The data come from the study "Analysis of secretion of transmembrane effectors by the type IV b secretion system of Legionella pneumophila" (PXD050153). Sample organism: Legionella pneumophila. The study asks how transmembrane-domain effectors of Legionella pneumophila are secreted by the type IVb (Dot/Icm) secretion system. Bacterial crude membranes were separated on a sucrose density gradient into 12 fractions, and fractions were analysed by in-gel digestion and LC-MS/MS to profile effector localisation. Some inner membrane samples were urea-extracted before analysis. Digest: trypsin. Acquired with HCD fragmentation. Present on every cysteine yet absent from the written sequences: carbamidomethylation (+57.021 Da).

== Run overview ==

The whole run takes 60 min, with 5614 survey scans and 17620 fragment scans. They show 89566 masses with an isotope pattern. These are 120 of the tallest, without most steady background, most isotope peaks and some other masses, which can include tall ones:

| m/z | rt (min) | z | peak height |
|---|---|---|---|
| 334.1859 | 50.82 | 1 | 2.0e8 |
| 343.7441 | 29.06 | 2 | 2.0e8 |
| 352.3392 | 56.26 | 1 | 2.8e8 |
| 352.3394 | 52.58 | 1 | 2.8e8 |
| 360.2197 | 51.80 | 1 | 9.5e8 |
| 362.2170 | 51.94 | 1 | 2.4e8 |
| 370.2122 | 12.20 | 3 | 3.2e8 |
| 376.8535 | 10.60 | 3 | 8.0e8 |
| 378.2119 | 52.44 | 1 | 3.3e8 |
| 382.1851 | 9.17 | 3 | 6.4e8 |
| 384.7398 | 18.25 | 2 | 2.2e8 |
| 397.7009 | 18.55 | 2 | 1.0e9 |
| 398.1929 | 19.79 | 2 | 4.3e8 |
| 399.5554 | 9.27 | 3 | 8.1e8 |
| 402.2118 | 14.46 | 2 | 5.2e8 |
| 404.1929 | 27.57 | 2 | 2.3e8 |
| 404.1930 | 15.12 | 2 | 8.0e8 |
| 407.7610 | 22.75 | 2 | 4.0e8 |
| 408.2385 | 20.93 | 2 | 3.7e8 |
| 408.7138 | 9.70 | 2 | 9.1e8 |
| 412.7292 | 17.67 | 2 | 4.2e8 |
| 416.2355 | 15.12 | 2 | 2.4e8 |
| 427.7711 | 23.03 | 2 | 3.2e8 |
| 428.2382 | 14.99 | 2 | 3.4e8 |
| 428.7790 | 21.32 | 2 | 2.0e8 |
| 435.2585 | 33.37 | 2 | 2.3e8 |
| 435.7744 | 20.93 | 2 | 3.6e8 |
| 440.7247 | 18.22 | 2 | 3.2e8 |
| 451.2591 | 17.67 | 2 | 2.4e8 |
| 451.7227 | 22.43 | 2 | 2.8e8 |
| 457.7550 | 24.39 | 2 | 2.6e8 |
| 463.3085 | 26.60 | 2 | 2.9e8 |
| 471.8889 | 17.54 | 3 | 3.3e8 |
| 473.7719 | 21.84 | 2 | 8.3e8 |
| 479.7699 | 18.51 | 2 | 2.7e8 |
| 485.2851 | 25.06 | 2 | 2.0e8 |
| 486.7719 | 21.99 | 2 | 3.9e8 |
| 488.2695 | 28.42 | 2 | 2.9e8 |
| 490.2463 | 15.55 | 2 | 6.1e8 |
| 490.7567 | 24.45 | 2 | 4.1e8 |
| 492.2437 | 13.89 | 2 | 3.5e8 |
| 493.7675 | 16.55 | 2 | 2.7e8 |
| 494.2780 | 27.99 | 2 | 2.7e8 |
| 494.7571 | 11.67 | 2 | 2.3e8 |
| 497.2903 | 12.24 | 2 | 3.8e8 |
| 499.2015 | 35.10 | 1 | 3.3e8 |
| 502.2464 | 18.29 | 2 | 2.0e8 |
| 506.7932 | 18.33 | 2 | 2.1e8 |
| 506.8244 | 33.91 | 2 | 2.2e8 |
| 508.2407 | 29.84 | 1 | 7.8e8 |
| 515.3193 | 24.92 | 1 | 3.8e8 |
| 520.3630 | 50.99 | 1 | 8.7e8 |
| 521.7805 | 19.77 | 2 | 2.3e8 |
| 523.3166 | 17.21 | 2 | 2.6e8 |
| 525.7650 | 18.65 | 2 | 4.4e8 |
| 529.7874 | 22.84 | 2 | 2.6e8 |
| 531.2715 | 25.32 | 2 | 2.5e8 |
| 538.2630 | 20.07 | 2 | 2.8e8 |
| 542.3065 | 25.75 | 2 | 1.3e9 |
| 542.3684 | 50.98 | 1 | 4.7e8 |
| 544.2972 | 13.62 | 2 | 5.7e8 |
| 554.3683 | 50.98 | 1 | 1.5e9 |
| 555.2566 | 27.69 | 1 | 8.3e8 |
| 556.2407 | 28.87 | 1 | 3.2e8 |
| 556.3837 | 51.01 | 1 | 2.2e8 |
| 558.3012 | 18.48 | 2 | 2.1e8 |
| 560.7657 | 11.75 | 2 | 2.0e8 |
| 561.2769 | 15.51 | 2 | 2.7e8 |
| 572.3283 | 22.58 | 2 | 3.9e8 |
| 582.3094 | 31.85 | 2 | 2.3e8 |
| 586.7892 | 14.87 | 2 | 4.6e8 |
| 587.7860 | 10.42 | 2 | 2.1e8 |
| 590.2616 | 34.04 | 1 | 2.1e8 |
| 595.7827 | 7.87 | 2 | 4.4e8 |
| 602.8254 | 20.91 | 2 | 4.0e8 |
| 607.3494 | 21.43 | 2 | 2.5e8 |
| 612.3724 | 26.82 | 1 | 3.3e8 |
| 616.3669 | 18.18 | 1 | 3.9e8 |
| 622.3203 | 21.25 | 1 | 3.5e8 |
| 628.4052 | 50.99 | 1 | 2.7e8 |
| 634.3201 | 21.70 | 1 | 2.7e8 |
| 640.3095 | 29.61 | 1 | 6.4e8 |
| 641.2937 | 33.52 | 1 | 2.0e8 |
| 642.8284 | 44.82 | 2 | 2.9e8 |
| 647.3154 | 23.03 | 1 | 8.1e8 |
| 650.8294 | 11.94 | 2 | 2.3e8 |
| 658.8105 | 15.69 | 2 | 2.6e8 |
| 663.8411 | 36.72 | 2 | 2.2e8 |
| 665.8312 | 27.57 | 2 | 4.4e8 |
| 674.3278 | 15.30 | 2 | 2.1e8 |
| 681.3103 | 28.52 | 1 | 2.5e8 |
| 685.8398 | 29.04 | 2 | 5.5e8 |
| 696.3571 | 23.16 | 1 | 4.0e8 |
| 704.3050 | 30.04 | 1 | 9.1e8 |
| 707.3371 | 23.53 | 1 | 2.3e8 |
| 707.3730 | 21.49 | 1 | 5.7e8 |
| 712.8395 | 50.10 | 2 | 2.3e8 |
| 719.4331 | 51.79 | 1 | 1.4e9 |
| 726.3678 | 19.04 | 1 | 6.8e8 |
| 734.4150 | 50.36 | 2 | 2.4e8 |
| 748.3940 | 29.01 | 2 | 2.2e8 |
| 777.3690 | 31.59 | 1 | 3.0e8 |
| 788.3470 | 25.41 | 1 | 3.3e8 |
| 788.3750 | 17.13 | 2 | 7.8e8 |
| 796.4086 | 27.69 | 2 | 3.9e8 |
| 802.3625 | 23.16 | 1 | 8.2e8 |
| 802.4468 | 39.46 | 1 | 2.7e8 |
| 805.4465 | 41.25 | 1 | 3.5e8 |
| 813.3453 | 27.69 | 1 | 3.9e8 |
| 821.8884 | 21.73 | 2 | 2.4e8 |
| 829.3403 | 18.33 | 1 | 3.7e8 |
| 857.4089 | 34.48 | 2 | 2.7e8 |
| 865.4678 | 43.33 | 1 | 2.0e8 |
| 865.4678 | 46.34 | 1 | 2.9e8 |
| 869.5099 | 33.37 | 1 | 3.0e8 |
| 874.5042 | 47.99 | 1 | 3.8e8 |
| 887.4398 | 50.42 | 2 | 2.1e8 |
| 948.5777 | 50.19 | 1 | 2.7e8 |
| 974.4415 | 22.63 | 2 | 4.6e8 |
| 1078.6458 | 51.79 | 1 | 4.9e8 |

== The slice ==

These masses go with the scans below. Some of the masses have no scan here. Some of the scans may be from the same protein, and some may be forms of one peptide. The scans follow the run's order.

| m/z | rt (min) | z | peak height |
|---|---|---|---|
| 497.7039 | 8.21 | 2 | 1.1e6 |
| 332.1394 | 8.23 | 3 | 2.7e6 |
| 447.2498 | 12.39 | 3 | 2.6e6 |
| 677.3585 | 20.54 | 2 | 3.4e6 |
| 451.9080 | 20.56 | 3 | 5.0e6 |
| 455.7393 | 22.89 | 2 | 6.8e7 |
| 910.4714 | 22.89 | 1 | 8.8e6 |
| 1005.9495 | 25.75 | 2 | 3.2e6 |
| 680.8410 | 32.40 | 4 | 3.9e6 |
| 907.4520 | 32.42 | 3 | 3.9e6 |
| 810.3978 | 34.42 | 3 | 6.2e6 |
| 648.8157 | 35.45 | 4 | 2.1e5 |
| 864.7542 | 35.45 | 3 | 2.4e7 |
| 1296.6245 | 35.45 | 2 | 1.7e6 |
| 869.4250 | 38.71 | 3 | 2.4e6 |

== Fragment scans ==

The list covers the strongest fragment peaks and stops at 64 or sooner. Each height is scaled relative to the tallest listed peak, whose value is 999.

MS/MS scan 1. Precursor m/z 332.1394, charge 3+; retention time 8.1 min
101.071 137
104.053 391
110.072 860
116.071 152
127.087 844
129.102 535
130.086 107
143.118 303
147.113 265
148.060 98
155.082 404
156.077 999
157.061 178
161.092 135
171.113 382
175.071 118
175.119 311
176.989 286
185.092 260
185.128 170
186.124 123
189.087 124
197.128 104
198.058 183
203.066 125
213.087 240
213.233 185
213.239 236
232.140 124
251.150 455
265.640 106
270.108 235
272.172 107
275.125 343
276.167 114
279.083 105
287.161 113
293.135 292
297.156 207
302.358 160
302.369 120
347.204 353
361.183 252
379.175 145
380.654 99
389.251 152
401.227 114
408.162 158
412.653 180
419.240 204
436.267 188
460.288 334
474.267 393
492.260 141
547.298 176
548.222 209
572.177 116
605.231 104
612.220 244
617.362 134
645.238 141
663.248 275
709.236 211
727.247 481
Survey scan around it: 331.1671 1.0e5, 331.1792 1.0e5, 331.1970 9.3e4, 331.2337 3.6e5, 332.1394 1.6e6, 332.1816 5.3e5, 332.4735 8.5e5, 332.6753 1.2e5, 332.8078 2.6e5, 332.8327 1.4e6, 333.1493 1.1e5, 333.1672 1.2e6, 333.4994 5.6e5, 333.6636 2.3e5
Peak assignments: {"156.077": "y(1)", "110.072": "imm H", "727.247": "y(6)", "104.053": "imm M", "171.113": "b(2)", "275.125": "y(2)-H2O", "143.118": "a(2)", "293.135": "y(2)", "663.248": "y(6)-CH4SO", "612.220": "y(5)", "270.108": "internal GPD", "709.236": "y(6)-H2O", "548.222": "y(5)-CH4SO", "412.653": "y(7)++", "408.162": "y(3)", "380.654": "y(7)-CH4SO++"}
Candidate sequences: {"LGPDGM[Oxidation]N[Deamidated]HH": "99%"}

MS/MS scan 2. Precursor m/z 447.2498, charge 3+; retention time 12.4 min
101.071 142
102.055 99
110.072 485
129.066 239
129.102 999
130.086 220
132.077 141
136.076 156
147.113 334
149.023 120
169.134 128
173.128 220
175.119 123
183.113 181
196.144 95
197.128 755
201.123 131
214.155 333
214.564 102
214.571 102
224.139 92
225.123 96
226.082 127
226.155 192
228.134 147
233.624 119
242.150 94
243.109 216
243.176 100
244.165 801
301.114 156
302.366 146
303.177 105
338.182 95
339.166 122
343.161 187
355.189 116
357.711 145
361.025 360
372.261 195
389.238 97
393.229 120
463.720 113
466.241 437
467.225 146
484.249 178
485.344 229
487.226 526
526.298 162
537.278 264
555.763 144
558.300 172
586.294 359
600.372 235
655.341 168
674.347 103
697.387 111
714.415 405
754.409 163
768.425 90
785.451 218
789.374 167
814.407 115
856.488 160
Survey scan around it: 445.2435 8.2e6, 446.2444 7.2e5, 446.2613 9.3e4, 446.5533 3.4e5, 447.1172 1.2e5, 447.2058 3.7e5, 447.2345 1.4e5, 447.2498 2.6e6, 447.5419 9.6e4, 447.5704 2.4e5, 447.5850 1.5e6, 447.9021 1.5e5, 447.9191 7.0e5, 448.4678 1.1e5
Peak assignments: {"129.102": "y(1)-H2O", "244.165": "y(2)", "466.241": "b(4)-H2O", "714.415": "y(6)", "147.113": "y(1)", "214.155": "a(2)", "537.278": "b(5)-H2O", "600.372": "y(5)", "485.344": "y(4)", "130.086": "y(1)-NH3", "785.451": "y(7)", "372.261": "y(3)", "226.155": "y(2)-H2O", "343.161": "internal NDL", "484.249": "b(4)", "856.488": "y(8)", "301.114": "internal AND", "467.225": "b(4)-NH3", "357.711": "y(6)++", "101.071": "a(1)", "339.166": "b(3)-NH3", "393.229": "y(7)++", "697.387": "y(6)-NH3", "243.176": "y(4)++", "225.123": "b(2)-NH3", "338.182": "b(3)-H2O", "242.150": "b(2)", "224.139": "b(2)-H2O", "768.425": "y(7)-NH3"}
Candidate sequences: {"QINQAANDLKPK": "99%"}

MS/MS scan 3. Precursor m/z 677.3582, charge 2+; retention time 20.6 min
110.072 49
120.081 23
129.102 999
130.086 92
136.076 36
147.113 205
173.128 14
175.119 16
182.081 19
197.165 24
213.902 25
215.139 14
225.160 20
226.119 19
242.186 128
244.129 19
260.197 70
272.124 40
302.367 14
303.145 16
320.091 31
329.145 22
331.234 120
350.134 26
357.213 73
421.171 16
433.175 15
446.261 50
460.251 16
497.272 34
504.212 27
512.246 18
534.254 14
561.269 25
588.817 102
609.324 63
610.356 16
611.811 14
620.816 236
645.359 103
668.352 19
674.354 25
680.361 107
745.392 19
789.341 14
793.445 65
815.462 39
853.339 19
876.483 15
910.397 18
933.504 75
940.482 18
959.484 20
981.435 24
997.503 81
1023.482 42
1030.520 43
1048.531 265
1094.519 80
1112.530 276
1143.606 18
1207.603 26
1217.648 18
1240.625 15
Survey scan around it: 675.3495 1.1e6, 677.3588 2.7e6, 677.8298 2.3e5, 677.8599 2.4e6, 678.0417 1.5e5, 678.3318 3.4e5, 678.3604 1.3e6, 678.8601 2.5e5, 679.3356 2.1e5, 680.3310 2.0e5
Peak assignments: {"129.102": "y(1)-H2O", "1112.530": "y(10)", "1048.531": "y(10)-CH4SO", "620.816": "y(11)++", "147.113": "y(1)", "242.186": "b(2)", "331.234": "y(3)", "680.361": "y(6)", "645.359": "precursor-CH4SO++", "588.817": "y(11)-CH4SO++", "130.086": "y(1)-NH3", "997.503": "y(9)", "1094.519": "b(10)", "933.504": "y(9)-CH4SO", "357.213": "b(3)", "260.197": "y(2)", "793.445": "y(7)", "609.324": "y(5)", "446.261": "y(4)", "1030.520": "b(10)-CH4SO", "1023.482": "b(9)", "136.076": "imm Y", "497.272": "b(5)-CH4SO", "320.091": "internal DGM[Oxidation]", "1207.603": "b(11)", "350.134": "internal AYD", "561.269": "b(5)", "674.354": "b(6)", "959.484": "b(9)-CH4SO", "225.160": "b(2)-NH3", "745.392": "b(7)", "244.129": "internal KD", "668.352": "precursor-H2O++", "512.246": "b(9)++", "1143.606": "b(11)-CH4SO", "940.482": "y(8)", "610.356": "b(6)-CH4SO", "421.171": "internal AYDA", "433.175": "internal DGM[Oxidation]I", "1240.625": "y(11)", "876.483": "y(8)-CH4SO", "611.811": "y(11)-H2O++"}
Candidate sequences: {"IKDGM[Oxidation]IAYDALK": "99%"}

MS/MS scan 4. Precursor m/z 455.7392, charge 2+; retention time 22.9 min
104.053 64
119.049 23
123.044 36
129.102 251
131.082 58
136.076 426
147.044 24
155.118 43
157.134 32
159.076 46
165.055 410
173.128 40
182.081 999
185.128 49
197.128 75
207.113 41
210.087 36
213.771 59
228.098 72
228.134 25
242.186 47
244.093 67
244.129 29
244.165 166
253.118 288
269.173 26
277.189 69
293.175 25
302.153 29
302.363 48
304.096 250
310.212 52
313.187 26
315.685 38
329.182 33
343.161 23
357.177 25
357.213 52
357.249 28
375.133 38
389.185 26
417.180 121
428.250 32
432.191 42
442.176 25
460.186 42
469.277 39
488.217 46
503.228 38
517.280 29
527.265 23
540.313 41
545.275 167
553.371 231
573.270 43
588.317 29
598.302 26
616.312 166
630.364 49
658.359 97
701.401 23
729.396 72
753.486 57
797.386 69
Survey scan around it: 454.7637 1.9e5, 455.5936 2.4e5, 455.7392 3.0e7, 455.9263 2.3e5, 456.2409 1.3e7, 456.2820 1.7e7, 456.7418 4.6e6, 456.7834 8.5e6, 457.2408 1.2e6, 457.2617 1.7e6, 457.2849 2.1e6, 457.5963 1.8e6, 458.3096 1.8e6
Against scan 3, the neutral mass is about 443.24 Da lighter. Recurring here: scan 3's b(2) and b(3). Moved by the same mass: scan 3's y(11) to 797.386 (y(7) here).
Peak assignments: {"182.081": "y(1)", "136.076": "imm Y", "253.118": "y(2)", "304.096": "internal DGM", "545.275": "b(5)", "417.180": "internal DGMI", "658.359": "b(6)", "729.396": "b(7)", "797.386": "y(7)", "104.053": "imm M", "357.213": "b(3)", "630.364": "a(6)", "185.128": "internal IA", "242.186": "b(2)", "432.191": "internal KDGM", "157.134": "internal IA-CO", "517.280": "a(5)", "302.153": "internal GMI", "244.129": "internal KD", "701.401": "a(7)", "527.265": "b(5)-H2O"}
Candidate sequences: {"IKDGMIAY": "99%"}

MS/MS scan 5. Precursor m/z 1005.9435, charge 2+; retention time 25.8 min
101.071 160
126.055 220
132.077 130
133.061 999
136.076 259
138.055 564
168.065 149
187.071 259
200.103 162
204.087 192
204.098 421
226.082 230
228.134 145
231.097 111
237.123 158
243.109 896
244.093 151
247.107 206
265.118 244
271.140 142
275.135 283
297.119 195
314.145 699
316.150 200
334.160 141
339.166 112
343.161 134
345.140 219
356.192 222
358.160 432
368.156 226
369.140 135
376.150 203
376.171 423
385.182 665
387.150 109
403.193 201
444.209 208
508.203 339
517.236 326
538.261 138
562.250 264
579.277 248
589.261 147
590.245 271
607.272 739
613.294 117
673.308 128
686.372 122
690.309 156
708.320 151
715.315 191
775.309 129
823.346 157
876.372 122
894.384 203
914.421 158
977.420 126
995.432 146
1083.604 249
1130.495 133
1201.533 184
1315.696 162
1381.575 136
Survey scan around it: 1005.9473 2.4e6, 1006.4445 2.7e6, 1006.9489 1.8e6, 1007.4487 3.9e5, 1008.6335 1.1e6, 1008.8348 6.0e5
Peak assignments: {"133.061": "y(1)", "243.109": "internal NQ", "607.272": "b(5)", "314.145": "internal NQA", "385.182": "y(4)-H2O", "204.098": "y(2)", "508.203": "b(4)", "517.236": "y(5)", "275.135": "y(3)", "590.245": "b(5)-NH3", "187.071": "y(2)-NH3", "136.076": "imm Y", "579.277": "a(5)", "265.118": "b(2)", "226.082": "internal EN-H2O", "356.192": "internal QIN", "345.140": "internal TEN", "444.209": "internal TENV", "247.107": "b(2)-H2O", "376.150": "b(3)-H2O", "894.384": "b(8)", "403.193": "y(4)", "316.150": "internal VTD", "200.103": "internal QA", "101.071": "imm Q", "237.123": "a(2)", "823.346": "b(7)", "690.309": "b(6)-H2O", "244.093": "internal EN", "708.320": "b(6)", "589.261": "b(5)-H2O", "995.432": "b(9)", "228.134": "internal IN", "271.140": "internal QAA", "1381.575": "b(12)", "369.140": "internal EEQ-H2O", "343.161": "internal ENV", "977.420": "b(9)-H2O", "876.372": "b(8)-H2O", "613.294": "y(6)-NH3", "231.097": "internal TE", "387.150": "internal EEQ"}
Candidate sequences: {"YTENVTDATEEQINQAAN": "90%"}

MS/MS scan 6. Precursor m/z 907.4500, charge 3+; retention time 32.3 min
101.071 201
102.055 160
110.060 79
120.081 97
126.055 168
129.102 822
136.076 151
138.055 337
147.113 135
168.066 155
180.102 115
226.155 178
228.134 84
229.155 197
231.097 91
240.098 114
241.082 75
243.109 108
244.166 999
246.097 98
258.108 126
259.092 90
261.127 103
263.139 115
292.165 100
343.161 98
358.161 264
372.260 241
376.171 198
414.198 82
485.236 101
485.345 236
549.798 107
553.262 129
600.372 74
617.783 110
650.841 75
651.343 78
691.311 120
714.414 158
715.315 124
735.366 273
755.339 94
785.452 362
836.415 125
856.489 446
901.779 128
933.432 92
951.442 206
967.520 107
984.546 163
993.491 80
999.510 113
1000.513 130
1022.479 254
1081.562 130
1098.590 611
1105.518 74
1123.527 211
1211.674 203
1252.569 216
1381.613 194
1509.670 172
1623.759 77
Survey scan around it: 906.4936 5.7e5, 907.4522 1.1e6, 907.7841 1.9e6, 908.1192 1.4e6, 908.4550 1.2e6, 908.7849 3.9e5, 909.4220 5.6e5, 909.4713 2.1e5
Compared with scan 2, the neutral mass is about 1380.60 Da heavier. Shared peaks include scan 2's y(1), y(2), y(3), y(4), y(5), y(6), y(7) and y(8).
Peak assignments: {"244.166": "y(2)", "129.102": "y(1)-H2O", "1098.590": "y(10)", "856.489": "y(8)", "785.452": "y(7)", "735.366": "b(6)", "1022.479": "b(9)", "372.260": "y(3)", "485.345": "y(4)", "1252.569": "b(11)", "1123.527": "b(10)", "951.442": "b(8)", "1211.674": "y(11)", "101.071": "imm Q", "1381.613": "b(12)", "226.155": "y(2)-H2O", "1509.670": "b(13)", "984.546": "y(9)", "102.055": "imm E", "714.414": "y(6)", "136.076": "imm Y", "147.113": "y(1)", "1081.562": "y(10)-NH3", "553.262": "b(10)-H2O++", "901.779": "precursor-NH3+++", "258.108": "internal EQ", "836.415": "b(7)", "691.311": "b(12)++", "240.098": "internal EQ-H2O", "617.783": "b(11)-H2O++", "243.109": "internal NQ", "549.798": "y(10)++", "967.520": "y(9)-NH3", "485.236": "internal EQIN", "292.165": "b(2)", "343.161": "internal ENV", "755.339": "b(13)++", "933.432": "b(8)-H2O", "231.097": "internal TE", "259.092": "internal EE", "228.134": "internal IN", "414.198": "internal ANDL", "993.491": "y(18)++", "241.082": "internal EE-H2O", "1105.518": "b(10)-H2O", "600.372": "y(5)"}
Candidate sequences: {"KYTENVTDATEEQINQAANDLKPK": "99%"}

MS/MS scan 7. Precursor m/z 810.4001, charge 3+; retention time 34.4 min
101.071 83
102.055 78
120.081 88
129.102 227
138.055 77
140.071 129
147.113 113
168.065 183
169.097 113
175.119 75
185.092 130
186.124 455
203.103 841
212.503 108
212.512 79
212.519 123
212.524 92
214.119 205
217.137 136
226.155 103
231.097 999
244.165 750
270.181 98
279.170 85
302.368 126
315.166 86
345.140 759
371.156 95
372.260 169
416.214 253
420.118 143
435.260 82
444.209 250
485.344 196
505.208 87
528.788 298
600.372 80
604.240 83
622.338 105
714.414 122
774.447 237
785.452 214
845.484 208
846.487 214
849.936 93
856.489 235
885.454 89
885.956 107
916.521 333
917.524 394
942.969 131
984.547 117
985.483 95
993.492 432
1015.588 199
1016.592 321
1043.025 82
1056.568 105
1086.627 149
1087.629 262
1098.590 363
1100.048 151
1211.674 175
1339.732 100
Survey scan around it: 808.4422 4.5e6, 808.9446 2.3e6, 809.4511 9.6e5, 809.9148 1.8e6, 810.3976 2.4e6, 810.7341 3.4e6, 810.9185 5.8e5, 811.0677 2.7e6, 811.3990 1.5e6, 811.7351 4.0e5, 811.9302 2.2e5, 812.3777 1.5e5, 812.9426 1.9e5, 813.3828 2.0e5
Relative to scan 6, this peptide measures about 291.15 Da lighter. The peaks in common include that scan's y(5), y(6), y(7), y(8), y(9), y(10), y(11) and y(18)++. Moved by the same mass: that scan's b(6) to 444.209 (b(4) here).
Peak assignments: {"231.097": "b(2)", "203.103": "a(2)", "345.140": "b(3)", "244.165": "y(2)", "186.124": "internal NV-CO", "993.492": "y(18)++", "1098.590": "y(10)", "416.214": "a(4)", "444.209": "b(4)", "856.489": "y(8)", "129.102": "y(1)-H2O", "785.452": "y(7)", "214.119": "internal NV", "485.344": "y(4)", "1211.674": "y(11)", "372.260": "y(3)", "1100.048": "y(20)++", "942.969": "y(17)++", "714.414": "y(6)", "984.547": "y(9)", "147.113": "y(1)", "885.956": "y(16)++ 13C", "226.155": "y(2)-H2O", "1339.732": "y(12)", "849.936": "y(15)++", "885.454": "y(16)++", "315.166": "internal NVT", "101.071": "imm Q", "1043.025": "y(19)++", "600.372": "y(5)", "102.055": "imm E"}
Candidate sequences: {"TENVTDATEEQINQAANDLKPK": "99%"}

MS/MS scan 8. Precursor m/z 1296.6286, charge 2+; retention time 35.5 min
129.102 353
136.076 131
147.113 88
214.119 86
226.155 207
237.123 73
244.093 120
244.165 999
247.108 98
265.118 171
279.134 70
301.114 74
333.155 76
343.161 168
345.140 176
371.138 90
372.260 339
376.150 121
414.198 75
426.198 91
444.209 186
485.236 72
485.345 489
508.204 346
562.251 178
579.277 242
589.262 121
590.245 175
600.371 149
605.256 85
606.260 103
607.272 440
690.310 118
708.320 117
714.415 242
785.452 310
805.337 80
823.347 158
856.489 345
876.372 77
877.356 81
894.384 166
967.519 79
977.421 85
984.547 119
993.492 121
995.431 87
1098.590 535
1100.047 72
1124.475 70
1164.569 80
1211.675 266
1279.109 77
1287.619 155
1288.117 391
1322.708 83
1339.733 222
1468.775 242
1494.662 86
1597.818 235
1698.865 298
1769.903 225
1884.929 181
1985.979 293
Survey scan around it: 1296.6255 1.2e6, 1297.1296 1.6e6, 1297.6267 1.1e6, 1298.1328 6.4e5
Compared with scan 6, the neutral mass is about 128.09 Da lighter. The peaks in common include scan 6's y(5), y(6), y(7), y(8), y(9), y(10), y(11) and y(18)++. Moved by the same mass: that scan's b(6) to 607.272 (b(5) here), b(7) to 708.320 (b(6) here), b(8) to 823.347 (b(7) here), b(9) to 894.384 (b(8) here), b(10) to 995.431 (b(9) here).
Peak assignments: {"244.165": "y(2)", "1098.590": "y(10)", "485.345": "y(4)", "607.272": "b(5)", "1288.117": "precursor-NH3++", "129.102": "y(1)-H2O", "508.204": "b(4)", "856.489": "y(8)", "372.260": "y(3)", "785.452": "y(7)", "1698.865": "y(15)", "1985.979": "y(18)", "1211.675": "y(11)", "714.415": "y(6)", "579.277": "a(5)", "1468.775": "y(13)", "1597.818": "y(14)", "1769.903": "y(16)", "1339.733": "y(12)", "226.155": "y(2)-H2O", "444.209": "internal TENV", "1884.929": "y(17)", "345.140": "internal TEN", "590.245": "b(5)-NH3", "265.118": "b(2)", "343.161": "internal ENV", "894.384": "b(8)", "823.347": "b(7)", "1287.619": "precursor-H2O++", "600.371": "y(5)", "136.076": "imm Y", "376.150": "b(3)-H2O", "589.262": "b(5)-H2O", "993.492": "y(18)++", "244.093": "internal EN", "984.547": "y(9)", "690.310": "b(6)-H2O", "708.320": "b(6)", "247.108": "b(2)-H2O", "147.113": "y(1)", "995.431": "b(9)", "1494.662": "b(13)", "214.119": "internal NV", "977.421": "b(9)-H2O", "1322.708": "y(12)-NH3", "877.356": "b(8)-NH3", "805.337": "b(7)-H2O", "1164.569": "y(21)++", "967.519": "y(9)-NH3", "876.372": "b(8)-H2O", "414.198": "internal ANDL", "301.114": "internal AND", "237.123": "a(2)", "1100.047": "y(20)++", "485.236": "internal EQIN", "1124.475": "b(10)"}
Candidate sequences: {"YTENVTDATEEQINQAANDLKPK": "99%"}

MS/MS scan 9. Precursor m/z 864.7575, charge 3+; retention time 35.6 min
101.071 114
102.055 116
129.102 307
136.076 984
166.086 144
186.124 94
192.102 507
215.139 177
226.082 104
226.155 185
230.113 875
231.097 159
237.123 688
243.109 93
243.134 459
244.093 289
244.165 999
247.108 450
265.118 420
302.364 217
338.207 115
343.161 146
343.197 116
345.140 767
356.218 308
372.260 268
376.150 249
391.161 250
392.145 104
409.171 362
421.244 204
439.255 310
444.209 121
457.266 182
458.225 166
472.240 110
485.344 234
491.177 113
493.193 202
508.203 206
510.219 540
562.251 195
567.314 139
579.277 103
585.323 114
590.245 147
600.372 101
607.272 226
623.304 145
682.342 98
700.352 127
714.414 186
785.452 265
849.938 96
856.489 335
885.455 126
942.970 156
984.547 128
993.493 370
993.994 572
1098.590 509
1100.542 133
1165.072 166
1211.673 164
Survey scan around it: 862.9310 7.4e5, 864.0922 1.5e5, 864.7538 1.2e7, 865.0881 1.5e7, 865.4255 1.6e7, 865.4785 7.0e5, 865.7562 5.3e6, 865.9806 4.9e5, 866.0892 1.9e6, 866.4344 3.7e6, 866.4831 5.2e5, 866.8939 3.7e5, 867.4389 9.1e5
Same neutral mass as scan 8, at another charge and at about the same time. Recurring here: scan 8's y(5), y(6), y(7), y(8), y(9), y(10), y(11) and y(18)++.
Peak assignments: {"244.165": "y(2)", "136.076": "imm Y", "345.140": "internal TEN", "237.123": "a(2)", "993.994": "y(18)++ 13C", "1098.590": "y(10)", "247.108": "b(2)-H2O", "265.118": "b(2)", "993.493": "y(18)++", "856.489": "y(8)", "129.102": "y(1)-H2O", "244.093": "internal EN", "372.260": "y(3)", "785.452": "y(7)", "376.150": "b(3)-H2O", "485.344": "y(4)", "607.272": "b(5)", "508.203": "b(4)", "714.414": "y(6)", "226.155": "y(2)-H2O", "1211.673": "y(11)", "231.097": "internal TE", "942.970": "y(17)++", "590.245": "b(5)-NH3", "343.161": "internal ENV", "984.547": "y(9)", "885.455": "y(16)++", "444.209": "internal TENV", "102.055": "imm E", "101.071": "imm Q", "491.177": "b(4)-NH3", "226.082": "internal EN-H2O", "579.277": "a(5)", "600.372": "y(5)", "849.938": "y(15)++", "243.109": "internal NQ"}
Candidate sequences: {"YTENVTDATEEQINQAANDLKPK": "90%"}

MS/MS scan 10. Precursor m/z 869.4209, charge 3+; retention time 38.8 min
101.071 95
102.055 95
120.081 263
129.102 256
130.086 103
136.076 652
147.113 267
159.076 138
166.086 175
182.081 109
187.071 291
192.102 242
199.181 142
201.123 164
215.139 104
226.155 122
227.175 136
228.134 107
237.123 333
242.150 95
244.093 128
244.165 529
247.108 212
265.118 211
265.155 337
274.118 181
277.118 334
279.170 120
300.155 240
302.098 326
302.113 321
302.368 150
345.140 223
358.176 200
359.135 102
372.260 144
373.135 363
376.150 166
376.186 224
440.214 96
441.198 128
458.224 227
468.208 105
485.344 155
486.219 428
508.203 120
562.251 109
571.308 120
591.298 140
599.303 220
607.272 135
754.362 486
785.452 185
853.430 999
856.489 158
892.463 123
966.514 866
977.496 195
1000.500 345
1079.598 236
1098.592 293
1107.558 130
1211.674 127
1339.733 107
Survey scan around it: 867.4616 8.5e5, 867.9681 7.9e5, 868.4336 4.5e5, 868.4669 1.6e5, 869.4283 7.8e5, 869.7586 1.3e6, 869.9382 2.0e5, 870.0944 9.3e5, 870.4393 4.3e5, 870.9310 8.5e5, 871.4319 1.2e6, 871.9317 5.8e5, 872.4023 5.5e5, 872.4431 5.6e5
Peak assignments: {"136.076": "imm Y", "244.165": "y(2)", "1000.500": "y(18)++", "237.123": "a(2)", "1098.592": "y(10)", "147.113": "y(1)", "129.102": "y(1)-H2O", "345.140": "internal TEN", "247.108": "b(2)-H2O", "265.118": "b(2)", "785.452": "y(7)", "376.150": "b(3)-H2O", "856.489": "y(8)", "485.344": "y(4)", "372.260": "y(3)", "607.272": "b(5)", "1211.674": "y(11)", "892.463": "y(16)++", "226.155": "y(2)-H2O", "508.203": "b(4)", "1339.733": "y(12)", "130.086": "y(1)-NH3", "101.071": "imm Q", "102.055": "imm E"}
Candidate sequences: {"YTENVTDATE[Methyl]EQINQAANDLKPK": "45%", "YTENVTDATEE[Methyl]QINQAANDLKPK": "45%"}

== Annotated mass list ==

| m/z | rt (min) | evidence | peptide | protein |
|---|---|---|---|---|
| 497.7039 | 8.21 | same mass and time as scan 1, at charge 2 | LGPDGM[Oxidation]N[Deamidated]HH | Cytochrome bd-I ubiquinol oxidase subunit CydA (A0AAN5PJI9) |
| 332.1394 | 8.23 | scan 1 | LGPDGM[Oxidation]N[Deamidated]HH | Cytochrome bd-I ubiquinol oxidase subunit CydA (A0AAN5PJI9) |
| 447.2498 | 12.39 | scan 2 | QINQAANDLKPK | Cytochrome bd-I ubiquinol oxidase subunit CydA (A0AAN5PJI9) |
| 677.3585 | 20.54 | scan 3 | IKDGM[Oxidation]IAYDALK | Cytochrome bd-I ubiquinol oxidase subunit CydA (A0AAN5PJI9) |
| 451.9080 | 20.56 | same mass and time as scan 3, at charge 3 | IKDGM[Oxidation]IAYDALK | Cytochrome bd-I ubiquinol oxidase subunit CydA (A0AAN5PJI9) |
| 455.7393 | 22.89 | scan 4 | IKDGMIAY | Cytochrome bd-I ubiquinol oxidase subunit CydA (A0AAN5PJI9) |
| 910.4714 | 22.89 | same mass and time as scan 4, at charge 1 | IKDGMIAY | Cytochrome bd-I ubiquinol oxidase subunit CydA (A0AAN5PJI9) |
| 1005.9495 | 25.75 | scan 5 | YTENVTDATEEQINQAAN | Cytochrome bd-I ubiquinol oxidase subunit CydA (A0AAN5PJI9) |
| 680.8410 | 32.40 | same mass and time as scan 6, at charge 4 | KYTENVTDATEEQINQAANDLKPK | Cytochrome bd-I ubiquinol oxidase subunit CydA (A0AAN5PJI9) |
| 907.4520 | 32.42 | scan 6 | KYTENVTDATEEQINQAANDLKPK | Cytochrome bd-I ubiquinol oxidase subunit CydA (A0AAN5PJI9) |
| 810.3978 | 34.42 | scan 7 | TENVTDATEEQINQAANDLKPK | Cytochrome bd-I ubiquinol oxidase subunit CydA (A0AAN5PJI9) |
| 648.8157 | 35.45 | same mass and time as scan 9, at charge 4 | YTENVTDATEEQINQAANDLKPK | Cytochrome bd-I ubiquinol oxidase subunit CydA (A0AAN5PJI9) |
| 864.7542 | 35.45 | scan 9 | YTENVTDATEEQINQAANDLKPK | Cytochrome bd-I ubiquinol oxidase subunit CydA (A0AAN5PJI9) |
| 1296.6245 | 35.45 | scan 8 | YTENVTDATEEQINQAANDLKPK | Cytochrome bd-I ubiquinol oxidase subunit CydA (A0AAN5PJI9) |
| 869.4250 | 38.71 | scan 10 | YTENVTDATE[Methyl]EQINQAANDLKPK (site uncertain) | Cytochrome bd-I ubiquinol oxidase subunit CydA (A0AAN5PJI9) |

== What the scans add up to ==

- Scans 1, 2, 3, 4, 5, 6, 7, 8, 9 and 10: 8 peptides of Cytochrome bd-I ubiquinol oxidase subunit CydA (JBJ86_12405, A0AAN5PJI9). These scans cover residues 321-332, 362-385 and 502-510 of its 510 residues.